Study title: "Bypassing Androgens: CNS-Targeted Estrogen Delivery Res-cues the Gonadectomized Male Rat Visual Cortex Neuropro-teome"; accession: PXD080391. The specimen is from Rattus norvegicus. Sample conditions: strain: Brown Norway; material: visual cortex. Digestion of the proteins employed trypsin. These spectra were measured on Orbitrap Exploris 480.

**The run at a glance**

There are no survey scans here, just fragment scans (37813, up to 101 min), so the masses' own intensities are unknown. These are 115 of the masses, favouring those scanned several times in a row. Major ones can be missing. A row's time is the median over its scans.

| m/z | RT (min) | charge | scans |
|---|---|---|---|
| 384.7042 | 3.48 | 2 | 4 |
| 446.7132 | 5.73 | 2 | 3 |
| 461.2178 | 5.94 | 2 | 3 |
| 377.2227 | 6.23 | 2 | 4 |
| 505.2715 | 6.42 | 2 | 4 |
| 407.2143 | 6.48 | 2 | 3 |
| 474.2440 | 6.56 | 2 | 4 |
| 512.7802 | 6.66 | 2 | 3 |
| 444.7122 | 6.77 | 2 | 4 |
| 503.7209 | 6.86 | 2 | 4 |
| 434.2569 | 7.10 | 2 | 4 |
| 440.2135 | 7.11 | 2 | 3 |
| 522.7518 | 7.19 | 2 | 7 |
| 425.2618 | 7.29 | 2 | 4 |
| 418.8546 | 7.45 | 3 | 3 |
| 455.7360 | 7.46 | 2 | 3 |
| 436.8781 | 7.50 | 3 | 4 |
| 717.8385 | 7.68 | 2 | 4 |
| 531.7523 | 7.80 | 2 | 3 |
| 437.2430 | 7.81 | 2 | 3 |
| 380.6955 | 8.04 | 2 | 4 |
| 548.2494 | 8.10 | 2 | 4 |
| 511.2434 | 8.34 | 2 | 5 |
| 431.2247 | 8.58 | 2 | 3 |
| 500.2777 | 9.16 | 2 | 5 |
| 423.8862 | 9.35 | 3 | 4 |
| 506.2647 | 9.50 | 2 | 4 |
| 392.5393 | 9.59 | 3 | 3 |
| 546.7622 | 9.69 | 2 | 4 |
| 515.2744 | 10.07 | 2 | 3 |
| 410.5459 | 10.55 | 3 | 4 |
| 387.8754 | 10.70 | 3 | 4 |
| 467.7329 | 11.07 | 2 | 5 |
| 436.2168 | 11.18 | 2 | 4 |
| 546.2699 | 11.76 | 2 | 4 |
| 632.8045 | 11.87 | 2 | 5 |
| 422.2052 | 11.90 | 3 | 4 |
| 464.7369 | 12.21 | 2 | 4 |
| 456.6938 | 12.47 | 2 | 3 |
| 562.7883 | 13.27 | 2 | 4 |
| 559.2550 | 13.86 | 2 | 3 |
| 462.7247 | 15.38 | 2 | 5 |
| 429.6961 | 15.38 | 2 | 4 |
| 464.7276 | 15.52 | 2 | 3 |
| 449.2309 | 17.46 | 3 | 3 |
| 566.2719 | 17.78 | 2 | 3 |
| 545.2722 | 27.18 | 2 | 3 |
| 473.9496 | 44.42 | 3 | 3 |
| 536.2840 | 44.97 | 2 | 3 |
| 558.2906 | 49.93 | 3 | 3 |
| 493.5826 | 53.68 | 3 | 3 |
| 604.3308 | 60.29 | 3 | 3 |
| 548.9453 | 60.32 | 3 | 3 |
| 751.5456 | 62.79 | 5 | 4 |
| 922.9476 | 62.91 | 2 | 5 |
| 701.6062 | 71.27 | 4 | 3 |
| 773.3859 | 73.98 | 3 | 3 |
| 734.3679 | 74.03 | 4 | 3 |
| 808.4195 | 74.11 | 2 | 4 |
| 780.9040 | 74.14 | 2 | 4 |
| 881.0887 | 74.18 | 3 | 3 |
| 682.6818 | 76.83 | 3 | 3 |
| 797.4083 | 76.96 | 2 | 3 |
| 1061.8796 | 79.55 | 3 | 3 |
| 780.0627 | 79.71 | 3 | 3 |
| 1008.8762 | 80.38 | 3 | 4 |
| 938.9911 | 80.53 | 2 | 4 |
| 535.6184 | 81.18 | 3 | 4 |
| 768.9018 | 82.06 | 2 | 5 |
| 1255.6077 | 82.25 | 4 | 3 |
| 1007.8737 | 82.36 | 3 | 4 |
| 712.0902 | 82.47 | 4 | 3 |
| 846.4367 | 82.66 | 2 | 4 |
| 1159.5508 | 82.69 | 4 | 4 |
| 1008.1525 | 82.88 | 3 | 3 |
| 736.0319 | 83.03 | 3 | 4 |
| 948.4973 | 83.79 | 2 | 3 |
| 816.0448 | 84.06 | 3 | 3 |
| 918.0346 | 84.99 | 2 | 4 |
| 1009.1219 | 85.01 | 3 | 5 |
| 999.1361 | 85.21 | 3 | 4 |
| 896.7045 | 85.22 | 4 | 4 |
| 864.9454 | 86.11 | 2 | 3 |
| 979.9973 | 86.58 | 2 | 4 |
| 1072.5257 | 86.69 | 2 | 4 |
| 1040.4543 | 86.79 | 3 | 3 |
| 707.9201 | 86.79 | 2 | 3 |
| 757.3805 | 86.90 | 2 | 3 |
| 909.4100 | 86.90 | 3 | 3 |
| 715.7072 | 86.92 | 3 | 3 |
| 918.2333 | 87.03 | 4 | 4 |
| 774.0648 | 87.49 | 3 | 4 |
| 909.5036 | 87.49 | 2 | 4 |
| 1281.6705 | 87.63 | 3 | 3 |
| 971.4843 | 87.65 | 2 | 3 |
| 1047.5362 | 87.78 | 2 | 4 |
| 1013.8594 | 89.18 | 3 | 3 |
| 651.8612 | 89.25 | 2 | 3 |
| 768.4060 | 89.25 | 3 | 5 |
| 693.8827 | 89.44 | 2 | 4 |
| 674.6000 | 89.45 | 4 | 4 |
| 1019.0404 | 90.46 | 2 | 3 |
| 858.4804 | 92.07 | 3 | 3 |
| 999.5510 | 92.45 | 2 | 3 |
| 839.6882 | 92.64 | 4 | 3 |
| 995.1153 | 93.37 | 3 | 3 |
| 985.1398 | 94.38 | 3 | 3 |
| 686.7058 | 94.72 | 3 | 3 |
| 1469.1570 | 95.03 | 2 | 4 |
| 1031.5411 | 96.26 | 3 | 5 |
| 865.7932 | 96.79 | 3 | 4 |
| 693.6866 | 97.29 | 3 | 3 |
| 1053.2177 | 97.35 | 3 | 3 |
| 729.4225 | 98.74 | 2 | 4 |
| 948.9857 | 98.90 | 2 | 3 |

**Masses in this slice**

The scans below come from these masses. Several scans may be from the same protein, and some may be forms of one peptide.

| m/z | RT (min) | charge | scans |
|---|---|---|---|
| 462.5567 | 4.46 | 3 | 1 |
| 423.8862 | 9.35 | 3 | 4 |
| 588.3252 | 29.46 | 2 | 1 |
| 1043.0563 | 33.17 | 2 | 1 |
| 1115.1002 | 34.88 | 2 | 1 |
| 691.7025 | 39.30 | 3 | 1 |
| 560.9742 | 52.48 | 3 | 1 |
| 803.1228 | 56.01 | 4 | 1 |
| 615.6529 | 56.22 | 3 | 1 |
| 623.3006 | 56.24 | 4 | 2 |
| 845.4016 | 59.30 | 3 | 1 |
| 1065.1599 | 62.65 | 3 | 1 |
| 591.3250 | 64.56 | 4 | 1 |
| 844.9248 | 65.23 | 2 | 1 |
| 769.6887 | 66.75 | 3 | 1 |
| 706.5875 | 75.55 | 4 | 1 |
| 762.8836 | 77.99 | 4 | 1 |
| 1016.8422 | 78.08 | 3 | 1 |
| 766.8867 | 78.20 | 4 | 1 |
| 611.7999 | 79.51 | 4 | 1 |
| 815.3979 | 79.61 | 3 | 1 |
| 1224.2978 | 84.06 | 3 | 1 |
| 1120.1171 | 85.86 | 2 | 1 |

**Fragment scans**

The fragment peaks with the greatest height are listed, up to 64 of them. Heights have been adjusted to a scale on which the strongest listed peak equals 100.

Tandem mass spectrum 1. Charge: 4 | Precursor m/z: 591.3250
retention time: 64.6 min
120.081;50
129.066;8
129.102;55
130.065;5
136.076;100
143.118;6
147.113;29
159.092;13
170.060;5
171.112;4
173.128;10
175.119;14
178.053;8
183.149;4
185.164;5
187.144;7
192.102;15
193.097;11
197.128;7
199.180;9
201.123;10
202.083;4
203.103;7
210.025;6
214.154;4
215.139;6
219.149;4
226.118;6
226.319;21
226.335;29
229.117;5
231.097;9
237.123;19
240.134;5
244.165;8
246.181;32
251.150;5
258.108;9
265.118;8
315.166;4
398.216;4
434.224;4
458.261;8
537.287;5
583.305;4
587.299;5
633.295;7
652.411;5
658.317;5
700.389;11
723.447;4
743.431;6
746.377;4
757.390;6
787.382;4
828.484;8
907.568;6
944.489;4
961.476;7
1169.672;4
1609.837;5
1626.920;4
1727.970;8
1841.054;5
ID: YTEQITSEKLELVKLEPDVK (near certain, 99%)
Peak labels:
y1-H2O: 129.102
Imm-Y: 136.076
y1: 147.113
a2: 237.123
y2: 246.181
b2: 265.118
y4: 458.261
y5: 587.299
y6: 700.389
y7: 828.484
b16-NH3 2+: 944.489
y10: 1169.672
y14: 1626.920
y15: 1727.970
y16: 1841.054

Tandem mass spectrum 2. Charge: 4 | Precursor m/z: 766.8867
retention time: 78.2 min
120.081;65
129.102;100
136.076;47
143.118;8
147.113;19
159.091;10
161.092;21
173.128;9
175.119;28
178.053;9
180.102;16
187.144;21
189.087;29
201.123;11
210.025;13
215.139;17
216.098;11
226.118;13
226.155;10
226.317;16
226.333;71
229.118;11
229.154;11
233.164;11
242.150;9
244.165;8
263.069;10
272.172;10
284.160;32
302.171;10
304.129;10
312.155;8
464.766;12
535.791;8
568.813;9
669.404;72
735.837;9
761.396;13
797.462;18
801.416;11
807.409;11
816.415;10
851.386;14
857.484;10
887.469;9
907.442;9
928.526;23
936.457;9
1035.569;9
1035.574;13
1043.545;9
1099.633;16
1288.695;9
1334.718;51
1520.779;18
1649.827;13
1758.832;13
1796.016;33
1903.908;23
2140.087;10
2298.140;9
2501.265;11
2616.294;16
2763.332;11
ID: STLM(ox)DTLFNTKFEGEPTTHTQPGVQLR (very likely, 90%)
Peak labels:
Imm-F: 120.081
a2: 161.092
y1: 175.119
b2: 189.087
b3-H2O: 284.160
b3: 302.171
y10 2+: 568.813
y6: 669.404
y7: 797.462
y15-H2O 2+: 816.415
y9: 1035.569
y12: 1334.718
y14: 1520.779
y15: 1649.827
y19: 2140.087
y22: 2501.265
y23: 2616.294
y24: 2763.332

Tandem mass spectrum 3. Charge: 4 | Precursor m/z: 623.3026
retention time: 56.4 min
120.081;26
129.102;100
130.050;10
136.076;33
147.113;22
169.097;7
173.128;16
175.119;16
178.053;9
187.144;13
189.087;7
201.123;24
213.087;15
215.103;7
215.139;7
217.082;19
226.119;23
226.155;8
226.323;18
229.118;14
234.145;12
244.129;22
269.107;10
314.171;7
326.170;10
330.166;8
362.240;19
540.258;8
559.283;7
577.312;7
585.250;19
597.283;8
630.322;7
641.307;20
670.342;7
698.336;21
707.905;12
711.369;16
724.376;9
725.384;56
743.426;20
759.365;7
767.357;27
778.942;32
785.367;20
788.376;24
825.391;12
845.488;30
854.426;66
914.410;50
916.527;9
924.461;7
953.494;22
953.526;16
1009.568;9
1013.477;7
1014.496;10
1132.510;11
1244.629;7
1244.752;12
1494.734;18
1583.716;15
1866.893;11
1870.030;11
ID: HMLVEDDYTRPPEPVYSTVNK (toss-up, 60%) / none of these (toss-up, 40%)
Peak labels:
y1-H2O: 129.102
Imm-Y: 136.076
y1: 147.113
y2-NH3: 244.129
b2: 269.107
y6: 711.369
b13: 1583.716

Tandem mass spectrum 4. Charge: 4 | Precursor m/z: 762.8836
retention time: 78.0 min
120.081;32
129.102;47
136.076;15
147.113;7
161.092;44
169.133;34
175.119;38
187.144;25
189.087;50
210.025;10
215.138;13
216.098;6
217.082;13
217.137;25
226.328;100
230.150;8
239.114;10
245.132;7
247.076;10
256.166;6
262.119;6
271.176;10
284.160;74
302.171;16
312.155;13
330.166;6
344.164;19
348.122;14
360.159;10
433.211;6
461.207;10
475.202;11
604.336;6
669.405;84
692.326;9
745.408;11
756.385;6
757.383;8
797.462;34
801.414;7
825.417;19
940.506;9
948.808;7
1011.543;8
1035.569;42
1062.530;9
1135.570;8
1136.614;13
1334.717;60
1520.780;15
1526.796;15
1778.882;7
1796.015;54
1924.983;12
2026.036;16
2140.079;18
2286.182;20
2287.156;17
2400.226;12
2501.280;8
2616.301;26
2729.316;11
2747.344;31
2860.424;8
Compared with scan 2, this peptide measures about 16.01 Da lighter. Shared peaks include that scan's y6, y7, y9, y12, y14, y19, y22 and y23. Shifted by that mass: scan 2's y24 to 2747.344.
ID: STLMDTLFNTKFEGEPTTHTQPGVQLR (near certain, 99%)
Peak labels:
Imm-F: 120.081
a2: 161.092
y1: 175.119
internal TL-CO: 187.144
b2: 189.087
internal TL: 215.138
internal NT: 216.098
internal DT: 217.082
internal LM-CO: 217.137
internal TK: 230.150
internal TH: 239.114
internal LM: 245.132
internal MD: 247.076
internal FN: 262.119
y2-NH3: 271.176
b3-H2O: 284.160
b3: 302.171
internal DTL-H2O: 312.155
internal DTL: 330.166
internal MDT: 348.122
internal LMD: 360.159
b4: 433.211
internal TLMD: 461.207
y6: 669.405
y7: 797.462
y15 2+: 825.417
y9: 1035.569
y20-NH3 2+: 1135.570
y10: 1136.614
y12: 1334.717
y14: 1520.780
y16-H2O: 1778.882
y17: 1924.983
y18: 2026.036
y19: 2140.079
y20: 2287.156
y21: 2400.226
y22: 2501.280
y23: 2616.301
y24-H2O: 2729.316
y24: 2747.344
y25: 2860.424

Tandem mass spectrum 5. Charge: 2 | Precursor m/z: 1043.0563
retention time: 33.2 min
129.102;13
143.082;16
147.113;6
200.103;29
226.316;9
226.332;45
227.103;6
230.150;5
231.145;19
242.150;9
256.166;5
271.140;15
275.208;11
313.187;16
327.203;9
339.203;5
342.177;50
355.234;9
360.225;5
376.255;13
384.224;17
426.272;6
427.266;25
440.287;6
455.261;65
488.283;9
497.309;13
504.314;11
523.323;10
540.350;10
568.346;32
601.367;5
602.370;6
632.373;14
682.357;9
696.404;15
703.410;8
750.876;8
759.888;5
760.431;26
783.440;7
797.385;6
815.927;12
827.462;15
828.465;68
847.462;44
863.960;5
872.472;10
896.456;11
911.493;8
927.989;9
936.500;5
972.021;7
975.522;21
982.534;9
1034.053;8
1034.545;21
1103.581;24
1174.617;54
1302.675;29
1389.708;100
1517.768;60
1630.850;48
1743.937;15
ID: AAAQLLQSQAQQSGAQQTKK (near certain, 99%)
Peak labels:
y1-H2O: 129.102
b2: 143.082
y1: 147.113
internal AQ: 200.103
internal TK: 230.150
internal QL: 242.150
internal AAQ: 271.140
y2: 275.208
internal AQL: 313.187
b4: 342.177
internal QLL: 355.234
y3: 376.255
internal AAQL: 384.224
internal AQLL: 426.272
a5: 427.266
b5: 455.261
y4: 504.314
a6: 540.350
b6: 568.346
y5: 632.373
b7: 696.404
y6: 703.410
y14-NH3 2+: 750.876
y7: 760.431
b8: 783.440
y15 2+: 815.927
y8: 847.462
y16-NH3 2+: 863.960
y16 2+: 872.472
b9: 911.493
y17-NH3 2+: 927.989
y17 2+: 936.500
y18 2+: 972.021
y9: 975.522
b10: 982.534
precursor-H2O 2+: 1034.053
precursor-NH3 2+: 1034.545
y10: 1103.581
y11: 1174.617
y12: 1302.675
y13: 1389.708
y14: 1517.768
y15: 1630.850
y16: 1743.937

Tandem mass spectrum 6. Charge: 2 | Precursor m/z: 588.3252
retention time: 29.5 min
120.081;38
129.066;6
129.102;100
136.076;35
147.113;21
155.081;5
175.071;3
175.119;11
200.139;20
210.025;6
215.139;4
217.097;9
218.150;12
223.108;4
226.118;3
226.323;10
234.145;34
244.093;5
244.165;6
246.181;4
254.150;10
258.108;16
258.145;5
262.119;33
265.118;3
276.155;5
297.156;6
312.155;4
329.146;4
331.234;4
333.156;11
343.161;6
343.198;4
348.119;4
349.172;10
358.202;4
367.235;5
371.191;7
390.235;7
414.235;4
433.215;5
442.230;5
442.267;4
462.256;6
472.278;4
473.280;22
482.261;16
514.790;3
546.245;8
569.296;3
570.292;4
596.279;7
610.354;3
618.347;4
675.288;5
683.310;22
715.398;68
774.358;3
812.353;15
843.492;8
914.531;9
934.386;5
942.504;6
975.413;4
ID: FNAKPGVIDSK (near certain, 99%)
Peak labels:
Imm-F: 120.081
y1-H2O: 129.102
y1: 147.113
y2: 234.145
internal PGV: 254.150
b2: 262.119
b3: 333.156
y3: 349.172
y7 2+: 358.202
internal PGVI: 367.235
y4: 462.256
internal PGVID: 482.261
y10 2+: 514.790
internal PGVIDS: 569.296
y6: 618.347
y7: 715.398
y8: 843.492
y9: 914.531
b9: 942.504
Probable second peptide in the scan: DSYESYGNSR, charge 2, m/z 589.24; its peaks: y1 175.119, y4 433.215, y5 596.279, y6 683.310, y7 812.353, y8 975.413

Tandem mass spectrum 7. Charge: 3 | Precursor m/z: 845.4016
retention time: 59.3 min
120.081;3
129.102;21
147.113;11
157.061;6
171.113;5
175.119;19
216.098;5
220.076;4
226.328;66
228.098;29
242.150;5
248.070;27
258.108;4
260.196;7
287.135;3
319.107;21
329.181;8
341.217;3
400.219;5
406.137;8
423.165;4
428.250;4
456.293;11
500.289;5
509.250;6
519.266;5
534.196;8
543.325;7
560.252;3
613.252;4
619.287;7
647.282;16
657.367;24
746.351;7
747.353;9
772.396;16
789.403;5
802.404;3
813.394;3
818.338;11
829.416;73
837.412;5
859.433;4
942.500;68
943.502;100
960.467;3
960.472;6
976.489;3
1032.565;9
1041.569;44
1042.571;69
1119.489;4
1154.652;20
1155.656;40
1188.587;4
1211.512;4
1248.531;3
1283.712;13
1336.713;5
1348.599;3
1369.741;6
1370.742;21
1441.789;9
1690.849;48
ID: ARQYPWGTVQVENEAHC(cam)DFVK (very likely, 90%)
Peak labels:
Imm-F: 120.081
y1-H2O: 129.102
y1: 147.113
b4: 519.266
y9 2+: 560.252
b6: 802.404
b7: 859.433
b8: 960.467
y9: 1119.489
y10: 1248.531
Probable second peptide in the scan: SC(cam)ASQLVLGDNSPALR, charge 2, m/z 844.42; its peaks: y1 175.119, b2 248.070, b3 319.107, b4 406.137, y4 456.293, b5 534.196, y5 543.325, b6 647.282, y6 657.367, b7 746.351, y7 772.396, y8 829.416, y9 942.500, y10 1041.569, y11 1154.652, y13 1369.741

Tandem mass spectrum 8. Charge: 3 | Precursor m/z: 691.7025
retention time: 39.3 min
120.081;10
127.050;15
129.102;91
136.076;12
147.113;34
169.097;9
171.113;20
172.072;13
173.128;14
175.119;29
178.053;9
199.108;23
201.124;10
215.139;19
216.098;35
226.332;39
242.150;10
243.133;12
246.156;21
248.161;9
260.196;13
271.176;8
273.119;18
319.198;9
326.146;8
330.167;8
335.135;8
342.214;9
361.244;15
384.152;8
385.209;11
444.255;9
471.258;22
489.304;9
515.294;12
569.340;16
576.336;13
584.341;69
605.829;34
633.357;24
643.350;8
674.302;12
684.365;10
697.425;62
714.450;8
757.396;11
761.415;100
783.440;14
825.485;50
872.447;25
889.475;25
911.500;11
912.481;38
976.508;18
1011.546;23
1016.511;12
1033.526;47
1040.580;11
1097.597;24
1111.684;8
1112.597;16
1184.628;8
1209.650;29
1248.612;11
ID: KAAAELLQSQGSQAGGSQTLK (near certain, 99%)
Peak labels:
y1-H2O: 129.102
y1: 147.113
internal TL: 215.139
internal QS: 216.098
internal LQ: 242.150
internal EL: 243.133
y2: 260.196
b3: 271.176
internal SQG: 273.119
b4: 342.214
y3: 361.244
internal AAEL: 385.209
b5: 471.258
y4: 489.304
y5: 576.336
b6: 584.341
y6: 633.357
b7: 697.425
y8: 761.415
b8: 825.485
y9-NH3: 872.447
y9: 889.475
y10: 976.508
y11-NH3: 1016.511
y11: 1033.526
b10: 1040.580
b11: 1097.597
b12: 1184.628
y13: 1248.612

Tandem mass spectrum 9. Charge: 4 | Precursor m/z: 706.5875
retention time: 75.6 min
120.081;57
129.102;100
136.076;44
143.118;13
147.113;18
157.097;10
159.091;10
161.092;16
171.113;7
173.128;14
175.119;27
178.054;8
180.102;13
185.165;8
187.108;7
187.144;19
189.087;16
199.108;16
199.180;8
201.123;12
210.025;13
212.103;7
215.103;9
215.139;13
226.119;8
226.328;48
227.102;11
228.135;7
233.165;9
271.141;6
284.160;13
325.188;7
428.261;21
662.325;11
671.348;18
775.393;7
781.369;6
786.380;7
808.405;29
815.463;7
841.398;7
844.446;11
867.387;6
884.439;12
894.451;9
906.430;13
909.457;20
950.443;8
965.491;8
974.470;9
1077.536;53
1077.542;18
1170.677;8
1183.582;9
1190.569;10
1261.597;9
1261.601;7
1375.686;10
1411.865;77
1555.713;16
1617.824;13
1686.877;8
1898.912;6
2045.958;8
ID: STLM(ox)DTLFNTKFESDPATHNEPGVR (very likely, 90%)
Peak labels:
Imm-F: 120.081
a2: 161.092
y1: 175.119
b2: 189.087
b3-H2O: 284.160
y4: 428.261
y6: 671.348
y7: 808.405
y22 3+: 841.398
y8: 909.457
y10: 1077.542
y14: 1555.713
y17: 1898.912
y18: 2045.958

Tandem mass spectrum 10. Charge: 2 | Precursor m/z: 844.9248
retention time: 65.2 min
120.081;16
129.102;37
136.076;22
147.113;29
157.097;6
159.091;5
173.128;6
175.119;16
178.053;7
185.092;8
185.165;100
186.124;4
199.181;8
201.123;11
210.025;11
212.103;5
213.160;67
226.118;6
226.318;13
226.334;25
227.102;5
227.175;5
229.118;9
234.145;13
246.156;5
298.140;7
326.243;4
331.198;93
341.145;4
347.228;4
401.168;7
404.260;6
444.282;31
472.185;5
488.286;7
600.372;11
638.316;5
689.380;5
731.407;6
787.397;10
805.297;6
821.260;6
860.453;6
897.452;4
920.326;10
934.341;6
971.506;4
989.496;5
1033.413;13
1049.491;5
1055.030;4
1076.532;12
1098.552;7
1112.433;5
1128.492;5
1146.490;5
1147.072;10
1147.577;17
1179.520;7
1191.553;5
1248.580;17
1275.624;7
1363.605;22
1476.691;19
ID: VILDGDSEEMGVIPSK (near certain, 99%)
Peak labels:
y1-H2O: 129.102
y1: 147.113
internal GV: 157.097
internal PS: 185.092
a2: 185.165
internal IL-CO: 199.181
internal LD-CO: 201.123
b2: 213.160
internal IL: 227.175
internal LD: 229.118
y2: 234.145
b3: 326.243
y3: 331.198
internal LDGD: 401.168
y4: 444.282
y6: 600.372
y7: 731.407
y8: 860.453
y9: 989.496
y10: 1076.532
b11-H2O: 1128.492
b11: 1146.490
y11: 1191.553
y12: 1248.580
y13: 1363.605
y14: 1476.691

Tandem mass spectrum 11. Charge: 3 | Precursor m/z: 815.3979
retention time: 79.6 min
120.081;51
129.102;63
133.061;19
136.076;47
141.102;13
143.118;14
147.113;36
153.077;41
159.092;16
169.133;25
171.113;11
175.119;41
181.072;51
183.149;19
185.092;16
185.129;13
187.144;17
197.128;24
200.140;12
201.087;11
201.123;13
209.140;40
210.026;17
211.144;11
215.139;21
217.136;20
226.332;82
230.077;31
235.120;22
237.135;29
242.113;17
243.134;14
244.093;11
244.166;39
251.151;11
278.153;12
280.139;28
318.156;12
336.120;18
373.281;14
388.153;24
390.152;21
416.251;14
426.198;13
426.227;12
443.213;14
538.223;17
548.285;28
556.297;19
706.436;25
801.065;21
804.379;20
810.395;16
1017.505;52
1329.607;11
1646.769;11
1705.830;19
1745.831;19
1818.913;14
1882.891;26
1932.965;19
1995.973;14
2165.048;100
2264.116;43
ID: YGDILHVINASDDEWWQARR (very likely, 90%)
Peak labels:
Imm-Y: 136.076
Imm-W: 159.092
y1: 175.119
b3: 336.120
y13: 1646.769
y14: 1745.831
y15: 1882.891
y16: 1995.973

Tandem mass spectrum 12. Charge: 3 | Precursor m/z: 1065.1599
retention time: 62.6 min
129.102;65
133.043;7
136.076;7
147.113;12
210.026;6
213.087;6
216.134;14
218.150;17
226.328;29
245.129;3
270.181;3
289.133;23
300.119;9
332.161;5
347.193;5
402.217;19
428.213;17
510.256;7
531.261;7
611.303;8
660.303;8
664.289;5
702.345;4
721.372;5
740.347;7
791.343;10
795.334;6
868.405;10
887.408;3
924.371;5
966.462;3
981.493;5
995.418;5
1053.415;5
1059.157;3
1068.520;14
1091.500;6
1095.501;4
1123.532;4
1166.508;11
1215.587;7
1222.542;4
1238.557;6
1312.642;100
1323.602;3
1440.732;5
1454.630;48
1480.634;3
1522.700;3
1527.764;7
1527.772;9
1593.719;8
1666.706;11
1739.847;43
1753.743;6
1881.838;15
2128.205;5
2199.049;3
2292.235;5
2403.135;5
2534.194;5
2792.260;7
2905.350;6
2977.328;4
ID: C(cam)KLEEMGFKDTDPDSKPFSLQETYEAK (near certain, 99%)
Peak labels:
y1-H2O: 129.102
a1: 133.043
Imm-Y: 136.076
y1: 147.113
internal DP: 213.087
internal SK: 216.134
y2: 218.150
internal PF: 245.129
b2: 289.133
internal PDS: 300.119
internal PFS: 332.161
y3: 347.193
b3: 402.217
internal PDSK: 428.213
y4: 510.256
b4: 531.261
y5: 611.303
b5: 660.303
internal PFSLQE: 702.345
y6: 740.347
b6: 791.343
y7: 868.405
y8: 981.493
precursor-H2O 3+: 1059.157
y9: 1068.520
b9: 1123.532
y10: 1215.587
b10: 1238.557
y11: 1312.642
y23-NH3 2+: 1323.602
y12: 1440.732
b12: 1454.630
y13: 1527.772
b14: 1666.706
y15: 1739.847
b15: 1753.743
b16: 1881.838
y19: 2199.049
y21: 2403.135
y22: 2534.194
y24: 2792.260
y25: 2905.350

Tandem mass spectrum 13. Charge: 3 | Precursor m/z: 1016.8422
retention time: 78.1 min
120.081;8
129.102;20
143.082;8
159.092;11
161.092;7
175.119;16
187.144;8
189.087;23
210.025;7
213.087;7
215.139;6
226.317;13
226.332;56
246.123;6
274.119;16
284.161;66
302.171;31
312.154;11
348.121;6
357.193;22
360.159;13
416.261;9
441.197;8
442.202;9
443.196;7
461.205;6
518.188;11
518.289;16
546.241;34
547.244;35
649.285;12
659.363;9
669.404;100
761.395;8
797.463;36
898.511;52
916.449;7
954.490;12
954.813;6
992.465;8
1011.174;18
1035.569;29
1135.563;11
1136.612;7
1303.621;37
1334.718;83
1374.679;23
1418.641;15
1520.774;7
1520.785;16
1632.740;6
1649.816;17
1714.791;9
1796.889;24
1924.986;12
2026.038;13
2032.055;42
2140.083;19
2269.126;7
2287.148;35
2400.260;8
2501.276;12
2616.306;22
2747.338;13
Same neutral mass as scan 4, in a different charge state and at about the same time. Recurring here: scan 4's y14, y17, y18, y19, y20, y22, y23 and y24.
ID: STLMDTLFNTKFEGEPTTHTQPGVQLR (near certain, 99%)
Peak labels:
Imm-F: 120.081
a2: 161.092
y1: 175.119
internal TL-CO: 187.144
b2: 189.087
internal TL: 215.139
b3-H2O: 284.161
b3: 302.171
internal MDT: 348.121
internal LMD: 360.159
y3: 416.261
internal TLMD: 461.205
y9 2+: 518.289
b6: 649.285
y6: 669.404
y7: 797.463
y8: 898.511
y24 3+: 916.449
y17-NH3 2+: 954.490
precursor-NH3 3+: 1011.174
y9: 1035.569
y20-NH3 2+: 1135.563
y10: 1136.612
y12: 1334.718
y14: 1520.785
y15: 1649.816
b15: 1714.791
y16: 1796.889
y17: 1924.986
y18: 2026.038
y19: 2140.083
y20-H2O: 2269.126
y20: 2287.148
y22: 2501.276
y23: 2616.306
y24: 2747.338

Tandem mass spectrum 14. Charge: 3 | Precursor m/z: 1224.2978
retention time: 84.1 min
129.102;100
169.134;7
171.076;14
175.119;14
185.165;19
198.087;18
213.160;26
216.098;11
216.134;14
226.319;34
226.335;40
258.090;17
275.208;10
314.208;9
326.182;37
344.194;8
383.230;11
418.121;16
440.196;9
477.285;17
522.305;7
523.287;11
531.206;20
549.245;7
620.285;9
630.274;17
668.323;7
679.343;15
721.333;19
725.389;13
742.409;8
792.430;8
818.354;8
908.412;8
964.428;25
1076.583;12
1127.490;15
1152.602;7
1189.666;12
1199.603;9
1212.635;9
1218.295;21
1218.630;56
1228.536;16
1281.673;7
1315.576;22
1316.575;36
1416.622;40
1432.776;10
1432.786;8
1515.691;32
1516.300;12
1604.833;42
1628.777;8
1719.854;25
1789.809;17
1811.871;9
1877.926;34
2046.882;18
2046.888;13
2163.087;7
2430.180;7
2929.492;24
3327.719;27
ID: QSKPVTTPEEIAQVATISANGDKDIGNIISDAMKK via the M+1 peak (very likely, 90%)
Peak labels:
y1-H2O: 129.102
b2-H2O: 198.087
b2: 216.098
y2: 275.208
b3-H2O: 326.182
b3: 344.194
y4: 477.285
b5-H2O: 522.305
b5-NH3: 523.287
internal PEEIAQ: 668.323
y6: 679.343
b7-NH3: 725.389
b7: 742.409
y7: 792.430
y10: 1076.583
y11: 1189.666
precursor-NH3 3+: 1218.295
precursor-NH3 3+ 13C: 1218.630
b12: 1281.673
y13: 1432.786
y15: 1604.833
Probable second peptide in the scan: LVTSPC(cam)C(cam)IVTSTYGWTANMER, charge 2, m/z 1223.56; its peaks: y1 175.119, b2 213.160, b3 314.208, y4 549.245, y5 620.285, y6 721.333, b7 818.354, y8 964.428, y9 1127.490, y10 1228.536, y11 1315.576, y12 1416.622, y13 1515.691, y14 1628.777

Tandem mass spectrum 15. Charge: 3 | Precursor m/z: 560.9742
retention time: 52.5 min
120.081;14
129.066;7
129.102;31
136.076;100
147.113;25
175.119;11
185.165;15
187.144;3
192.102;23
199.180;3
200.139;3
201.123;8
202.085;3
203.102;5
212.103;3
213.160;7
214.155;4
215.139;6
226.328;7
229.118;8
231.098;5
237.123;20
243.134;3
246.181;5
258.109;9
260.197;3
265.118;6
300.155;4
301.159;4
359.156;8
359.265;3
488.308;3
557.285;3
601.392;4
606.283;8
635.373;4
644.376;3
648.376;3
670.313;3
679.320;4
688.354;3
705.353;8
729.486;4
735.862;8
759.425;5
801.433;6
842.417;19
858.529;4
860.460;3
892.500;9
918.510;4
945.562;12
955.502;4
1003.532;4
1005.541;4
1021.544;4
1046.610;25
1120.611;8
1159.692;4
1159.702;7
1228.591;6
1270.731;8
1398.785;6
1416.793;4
Against scan 1, the neutral mass is about 681.37 Da lighter. Recurring here: that scan's b2, y1 and y2. Moved by the same mass: scan 1's y10 to 488.308 (y4 here), y14 to 945.562 (y8 here), y15 to 1046.610 (y9 here), y16 to 1159.692 (y10 here).
ID: YTEQITSEKLELVK (near certain, 99%)
Peak labels:
y1-H2O: 129.102
Imm-Y: 136.076
y1: 147.113
internal LV-CO: 185.165
internal IT-CO: 187.144
internal TE-CO: 203.102
internal LV: 213.160
internal IT: 215.139
internal TE: 231.098
a2: 237.123
internal LE: 243.134
y2: 246.181
internal EQ: 258.109
b2: 265.118
internal TEQ: 359.156
y3: 359.265
y4: 488.308
y5: 601.392
y11-H2O 2+: 635.373
y11 2+: 644.376
y6: 729.486
y13 2+: 759.425
y7: 858.529
y8: 945.562
y9: 1046.610
y10: 1159.692
y11-NH3: 1270.731
y12-H2O: 1398.785
y12: 1416.793

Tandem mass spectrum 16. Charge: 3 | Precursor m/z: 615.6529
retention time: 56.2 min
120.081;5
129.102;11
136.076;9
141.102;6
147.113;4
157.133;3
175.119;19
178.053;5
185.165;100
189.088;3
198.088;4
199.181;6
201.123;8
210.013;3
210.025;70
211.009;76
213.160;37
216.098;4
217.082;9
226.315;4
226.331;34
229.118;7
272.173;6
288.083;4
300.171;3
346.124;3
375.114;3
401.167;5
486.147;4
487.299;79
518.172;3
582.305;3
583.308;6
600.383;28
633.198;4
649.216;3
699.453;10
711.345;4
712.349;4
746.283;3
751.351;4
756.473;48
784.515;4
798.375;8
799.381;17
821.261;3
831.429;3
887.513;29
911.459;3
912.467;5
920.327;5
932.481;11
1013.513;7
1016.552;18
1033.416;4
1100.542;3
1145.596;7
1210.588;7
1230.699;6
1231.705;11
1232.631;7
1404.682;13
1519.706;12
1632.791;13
Relative to scan 10, the neutral mass is about 156.10 Da heavier. Recurring here: that scan's b2. Moved by the same mass: that scan's y3 to 487.299 (y4 here), y4 to 600.383 (y5 here), y6 to 756.473 (y7 here), y7 to 887.513 (y8 here), y8 to 1016.552 (y9 here).
ID: VILDGDSEEMGVIPSKR (near certain, 99%)
Peak labels:
y1: 175.119
a2: 185.165
internal SE-CO: 189.088
internal LD-CO: 201.123
b2: 213.160
internal SE: 217.082
internal LD: 229.118
internal DGD: 288.083
internal SEE: 346.124
internal DGDS: 375.114
internal LDGD: 401.167
y4: 487.299
y5: 600.383
y6: 699.453
y14-H2O 2+: 751.351
y7: 756.473
y8: 887.513
y9: 1016.552
y10: 1145.596
y11: 1232.631
y13: 1404.682
y14: 1519.706
y15: 1632.791

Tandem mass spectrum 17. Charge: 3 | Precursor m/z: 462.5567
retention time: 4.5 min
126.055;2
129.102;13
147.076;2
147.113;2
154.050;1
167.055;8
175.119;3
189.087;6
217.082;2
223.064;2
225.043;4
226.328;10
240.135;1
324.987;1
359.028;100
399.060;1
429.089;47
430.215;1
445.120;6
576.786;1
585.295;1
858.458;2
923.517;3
ID: SESSHKGFHNKQ (very likely, 90%)
Peak labels:
y1: 147.076
a2: 189.087
b2: 217.082
y10-NH3 2+: 576.786
y10 2+: 585.295
y7: 858.458

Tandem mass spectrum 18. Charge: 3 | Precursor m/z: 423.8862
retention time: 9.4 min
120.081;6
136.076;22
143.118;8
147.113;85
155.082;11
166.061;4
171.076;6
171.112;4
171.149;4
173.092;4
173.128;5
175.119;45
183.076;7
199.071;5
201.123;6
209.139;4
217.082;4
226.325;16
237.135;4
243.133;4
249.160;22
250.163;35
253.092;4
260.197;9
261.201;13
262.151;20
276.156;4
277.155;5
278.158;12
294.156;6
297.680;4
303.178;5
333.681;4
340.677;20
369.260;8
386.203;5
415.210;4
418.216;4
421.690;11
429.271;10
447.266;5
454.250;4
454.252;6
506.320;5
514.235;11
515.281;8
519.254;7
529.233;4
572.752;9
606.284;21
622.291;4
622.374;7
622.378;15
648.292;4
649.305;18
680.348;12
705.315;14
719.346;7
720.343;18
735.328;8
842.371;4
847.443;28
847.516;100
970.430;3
ID: RVLHSYHDSR (near certain, 99%)
Peak labels:
b2-NH3 2+: 120.081
Imm-Y: 136.076
y1: 175.119
y2: 262.151
b3: 369.260
b4: 506.320
y4: 514.235

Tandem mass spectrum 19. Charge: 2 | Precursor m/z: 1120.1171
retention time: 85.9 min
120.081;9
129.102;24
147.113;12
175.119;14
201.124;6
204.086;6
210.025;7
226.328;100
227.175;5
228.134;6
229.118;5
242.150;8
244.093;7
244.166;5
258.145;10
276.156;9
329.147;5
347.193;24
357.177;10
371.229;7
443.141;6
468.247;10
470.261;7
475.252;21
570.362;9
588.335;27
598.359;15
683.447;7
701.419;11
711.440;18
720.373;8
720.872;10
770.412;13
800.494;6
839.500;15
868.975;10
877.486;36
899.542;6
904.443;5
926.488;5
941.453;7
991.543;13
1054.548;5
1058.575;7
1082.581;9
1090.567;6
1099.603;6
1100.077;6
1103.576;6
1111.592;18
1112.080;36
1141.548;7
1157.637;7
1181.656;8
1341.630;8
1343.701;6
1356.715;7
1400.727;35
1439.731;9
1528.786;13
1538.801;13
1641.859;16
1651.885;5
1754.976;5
ID: KLENLLQGGEVEEVILQAEK (near certain, 99%)
Peak labels:
y1-H2O: 129.102
y1: 147.113
internal EV-CO: 201.124
internal LL: 227.175
internal NL: 228.134
internal EV: 229.118
internal LQ: 242.150
internal EN: 244.093
y2-H2O: 258.145
y2: 276.156
internal QAE: 329.147
y3: 347.193
internal LEN: 357.177
b3: 371.229
b4-NH3: 468.247
internal LENL: 470.261
y4: 475.252
a5: 570.362
y5: 588.335
b5: 598.359
a6: 683.447
y6: 701.419
b6: 711.440
b13 2+: 720.373
b13 2+ 13C: 720.872
y7: 800.494
b7: 839.500
y16-H2O 2+: 868.975
y17-NH3 2+: 926.488
y9: 1058.575
b10: 1082.581
precursor-NH3 2+: 1111.592
y10: 1157.637
b11: 1181.656
y12: 1343.701
y13: 1400.727
b13: 1439.731
y14: 1528.786
b14: 1538.801
y15: 1641.859
b15: 1651.885

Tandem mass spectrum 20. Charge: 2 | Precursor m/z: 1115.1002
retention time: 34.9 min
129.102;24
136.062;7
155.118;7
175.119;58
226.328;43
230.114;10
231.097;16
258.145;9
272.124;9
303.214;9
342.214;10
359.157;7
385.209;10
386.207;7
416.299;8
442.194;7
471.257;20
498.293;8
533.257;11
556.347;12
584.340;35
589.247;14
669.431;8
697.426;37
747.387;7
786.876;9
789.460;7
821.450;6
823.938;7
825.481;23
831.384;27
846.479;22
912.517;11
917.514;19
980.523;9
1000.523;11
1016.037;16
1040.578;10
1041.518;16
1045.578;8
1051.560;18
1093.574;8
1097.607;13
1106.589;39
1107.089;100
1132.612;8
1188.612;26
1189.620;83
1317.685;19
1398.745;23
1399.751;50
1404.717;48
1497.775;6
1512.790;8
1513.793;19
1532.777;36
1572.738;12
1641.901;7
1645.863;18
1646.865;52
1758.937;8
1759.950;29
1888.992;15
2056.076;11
Relative to scan 8, the neutral mass is about 156.10 Da heavier. Recurring here: that scan's b4, b5, b6, b7, b8, b10 and b11. Shifted by that mass: scan 8's y1 to 303.214 (y2 here), y2 to 416.299 (y3 here), y6 to 789.460 (y7 here), y8 to 917.514 (y9 here), y9 to 1045.578 (y10 here).
ID: KAAAELLQSQGSQAGGSQTLKR (near certain, 99%)
Peak labels:
y1: 175.119
internal QT: 230.114
internal AAE: 272.124
y2: 303.214
b4: 342.214
internal AAEL: 385.209
y3: 416.299
b5: 471.257
a6: 556.347
b6: 584.340
a7: 669.431
b7: 697.426
y7: 789.460
b8: 825.481
y8: 846.479
b9: 912.517
y9: 917.514
b10: 1040.578
y10: 1045.578
b11: 1097.607
precursor-NH3 2+: 1106.589
precursor-NH3 2+ 13C: 1107.089
y11: 1132.612
y12: 1189.620
y13: 1317.685
y14: 1404.717
b16: 1497.775
y15: 1532.777
y16: 1645.863
y17: 1758.937

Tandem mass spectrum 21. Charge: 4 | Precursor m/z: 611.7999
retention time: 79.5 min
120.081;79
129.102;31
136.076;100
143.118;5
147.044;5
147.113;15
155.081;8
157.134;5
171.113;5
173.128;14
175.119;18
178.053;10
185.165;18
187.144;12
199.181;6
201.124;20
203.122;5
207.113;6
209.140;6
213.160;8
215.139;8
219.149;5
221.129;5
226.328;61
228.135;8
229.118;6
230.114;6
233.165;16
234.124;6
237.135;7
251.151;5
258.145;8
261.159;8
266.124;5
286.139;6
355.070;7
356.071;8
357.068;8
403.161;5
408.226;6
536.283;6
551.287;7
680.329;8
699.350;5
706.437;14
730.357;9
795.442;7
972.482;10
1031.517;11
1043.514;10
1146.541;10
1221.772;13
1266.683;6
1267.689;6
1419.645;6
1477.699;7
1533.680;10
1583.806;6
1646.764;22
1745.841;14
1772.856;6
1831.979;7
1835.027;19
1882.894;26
The same neutral mass as scan 11, at another charge and at about the same time. Shared peaks include that scan's y1, y13, y14 and y15.
ID: YGDILHVINASDDEWWQARR (very likely, 90%)
Peak labels:
Imm-Y: 136.076
y1: 175.119
internal GDI: 286.139
b6: 699.350
y7: 1031.517
y8: 1146.541
y11: 1419.645
y12: 1533.680
y13: 1646.764
y14: 1745.841
y15: 1882.894

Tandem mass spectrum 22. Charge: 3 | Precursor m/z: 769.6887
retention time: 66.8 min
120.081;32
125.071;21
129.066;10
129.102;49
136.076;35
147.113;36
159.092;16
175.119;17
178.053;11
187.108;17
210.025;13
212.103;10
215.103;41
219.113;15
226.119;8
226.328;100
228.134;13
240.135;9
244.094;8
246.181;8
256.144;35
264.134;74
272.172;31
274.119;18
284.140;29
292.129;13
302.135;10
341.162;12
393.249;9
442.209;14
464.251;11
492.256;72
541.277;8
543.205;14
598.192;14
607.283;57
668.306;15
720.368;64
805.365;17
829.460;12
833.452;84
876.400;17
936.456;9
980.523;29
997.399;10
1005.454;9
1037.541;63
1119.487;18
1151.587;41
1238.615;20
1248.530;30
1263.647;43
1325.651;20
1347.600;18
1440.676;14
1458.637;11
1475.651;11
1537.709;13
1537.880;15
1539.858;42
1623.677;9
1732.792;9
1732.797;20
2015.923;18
Relative to scan 7, this peptide measures about 227.14 Da lighter. The peaks in common include that scan's y1, y9 and y10. Shifted by that mass: that scan's b4 to 292.129 (b2 here).
ID: QYPWGTVQVENEAHC(cam)DFVK (near certain, 99%)
Peak labels:
Imm-F: 120.081
y1-H2O: 129.102
Imm-Y: 136.076
y1: 147.113
Imm-W: 159.092
y2: 246.181
a2: 264.134
b2-H2O: 274.119
b2: 292.129
internal PWG: 341.162
y3: 393.249
internal PWGT: 442.209
internal PWGTV: 541.277
y5: 668.306
y6: 805.365
y7: 876.400
y8: 1005.454
y9: 1119.487
y10: 1248.530
y11: 1347.600
y12-NH3: 1458.637
y12: 1475.651
y15: 1732.797
y17: 2015.923
Probable second peptide in the scan: VDSSNGFLIDGYPR, charge 2, m/z 770.37; its peaks: y1 175.119, b2 215.103, y2 272.172, b3 302.135, y4 492.256, y5 607.283, y6 720.368, y7 833.452, y8 980.523, y9 1037.541, y10 1151.587, y11 1238.615, y12 1325.651, y13 1440.676

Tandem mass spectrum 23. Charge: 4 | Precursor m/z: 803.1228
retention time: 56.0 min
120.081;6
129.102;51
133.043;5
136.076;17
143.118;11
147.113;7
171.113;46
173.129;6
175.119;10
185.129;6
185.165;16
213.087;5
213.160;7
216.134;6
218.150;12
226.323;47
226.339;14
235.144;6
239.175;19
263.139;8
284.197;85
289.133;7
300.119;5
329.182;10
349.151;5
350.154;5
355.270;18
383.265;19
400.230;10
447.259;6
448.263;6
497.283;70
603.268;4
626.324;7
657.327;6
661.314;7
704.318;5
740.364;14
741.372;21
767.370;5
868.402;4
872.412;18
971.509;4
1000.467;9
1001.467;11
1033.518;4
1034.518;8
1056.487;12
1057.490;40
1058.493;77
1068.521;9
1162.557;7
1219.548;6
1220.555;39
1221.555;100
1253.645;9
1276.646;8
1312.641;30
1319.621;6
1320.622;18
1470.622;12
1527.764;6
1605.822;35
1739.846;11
Against scan 12, this peptide measures about 16.00 Da heavier. Recurring here: that scan's b2, y1, y2, y7, y9, y11, y13 and y15. Shifted by that mass: that scan's b12 to 1470.622.
ID: C(cam)KLEEM(ox)GFKDTDPDSKPFSLQETYEAK (very likely, 90%)
Peak labels:
Imm-F: 120.081
y1-H2O: 129.102
a1: 133.043
Imm-Y: 136.076
y1: 147.113
y2: 218.150
b2: 289.133
y3-H2O: 329.182
y7: 868.402
y9: 1068.521
y11: 1312.641
b12: 1470.622
y13: 1527.764
y15: 1739.846

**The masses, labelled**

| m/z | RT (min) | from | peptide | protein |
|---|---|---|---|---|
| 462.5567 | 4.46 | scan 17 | SESSHKGFHNKQ | Ccdc50 |
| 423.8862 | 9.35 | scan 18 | RVLHSYHDSR | a variant or close relative of Septin11 |
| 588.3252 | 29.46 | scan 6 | FNAKPGVIDSK | Dlg2 |
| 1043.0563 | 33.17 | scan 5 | AAAQLLQSQAQQSGAQQTKK | Septin11 |
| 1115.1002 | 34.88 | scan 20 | KAAAELLQSQGSQAGGSQTLKR | a variant or close relative of Septin11 |
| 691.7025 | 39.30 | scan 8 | KAAAELLQSQGSQAGGSQTLK | a variant or close relative of Septin11 |
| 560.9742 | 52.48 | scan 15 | YTEQITSEKLELVK | Ndufa5 |
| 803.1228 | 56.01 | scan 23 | C(cam)KLEEM(ox)GFKDTDPDSKPFSLQETYEAK | Septin11 |
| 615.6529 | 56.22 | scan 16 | VILDGDSEEMGVIPSKR | Dlg2 |
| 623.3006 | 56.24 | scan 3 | HMLVEDDYTRPPEPVYSTVNK (uncertain) | Dlg2, if the peptide is right |
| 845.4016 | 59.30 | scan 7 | ARQYPWGTVQVENEAHC(cam)DFVK | a variant or close relative of Septin11 |
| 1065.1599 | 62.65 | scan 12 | C(cam)KLEEMGFKDTDPDSKPFSLQETYEAK | Septin11 |
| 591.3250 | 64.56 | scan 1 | YTEQITSEKLELVKLEPDVK | Ndufa5 |
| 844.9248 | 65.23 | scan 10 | VILDGDSEEMGVIPSK | Dlg2 |
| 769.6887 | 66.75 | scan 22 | QYPWGTVQVENEAHC(cam)DFVK | a variant or close relative of Septin11 |
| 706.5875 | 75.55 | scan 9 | STLM(ox)DTLFNTKFESDPATHNEPGVR | Septin11 |
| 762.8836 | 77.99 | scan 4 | STLMDTLFNTKFEGEPTTHTQPGVQLR | a variant or close relative of Septin11 |
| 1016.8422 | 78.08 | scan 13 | STLMDTLFNTKFEGEPTTHTQPGVQLR | a variant or close relative of Septin11 |
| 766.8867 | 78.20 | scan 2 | STLM(ox)DTLFNTKFEGEPTTHTQPGVQLR | a variant or close relative of Septin11 |
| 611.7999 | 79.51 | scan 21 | YGDILHVINASDDEWWQARR | Dlg2 |
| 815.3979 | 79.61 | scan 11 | YGDILHVINASDDEWWQARR | Dlg2 |
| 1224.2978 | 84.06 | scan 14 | QSKPVTTPEEIAQVATISANGDKDIGNIISDAMKK via the M+1 peak | Hspd1 |
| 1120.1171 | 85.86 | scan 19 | KLENLLQGGEVEEVILQAEK | Ndufa5 |

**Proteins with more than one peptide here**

- Scans 1, 15 and 19: 3 peptides of NADH dehydrogenase [ubiquinone] 1 alpha subcomplex subunit 5 (Ndufa5, Q63362). These scans cover residues 47-86 of its 116 residues.
- Scans 2, 4, 5, 7, 8, 9, 12, 13, 18, 20, 22 and 23: 9 peptides of Septin-11 (Septin11, B3GNI6) or of its close relatives.
- Scans 6, 10, 11, 16 and 21: 4 peptides of Disks large homolog 2 (Dlg2, Q63622). These scans cover residues 564-600 and 615-625 of its 852 residues. Scan 3 may belong here too.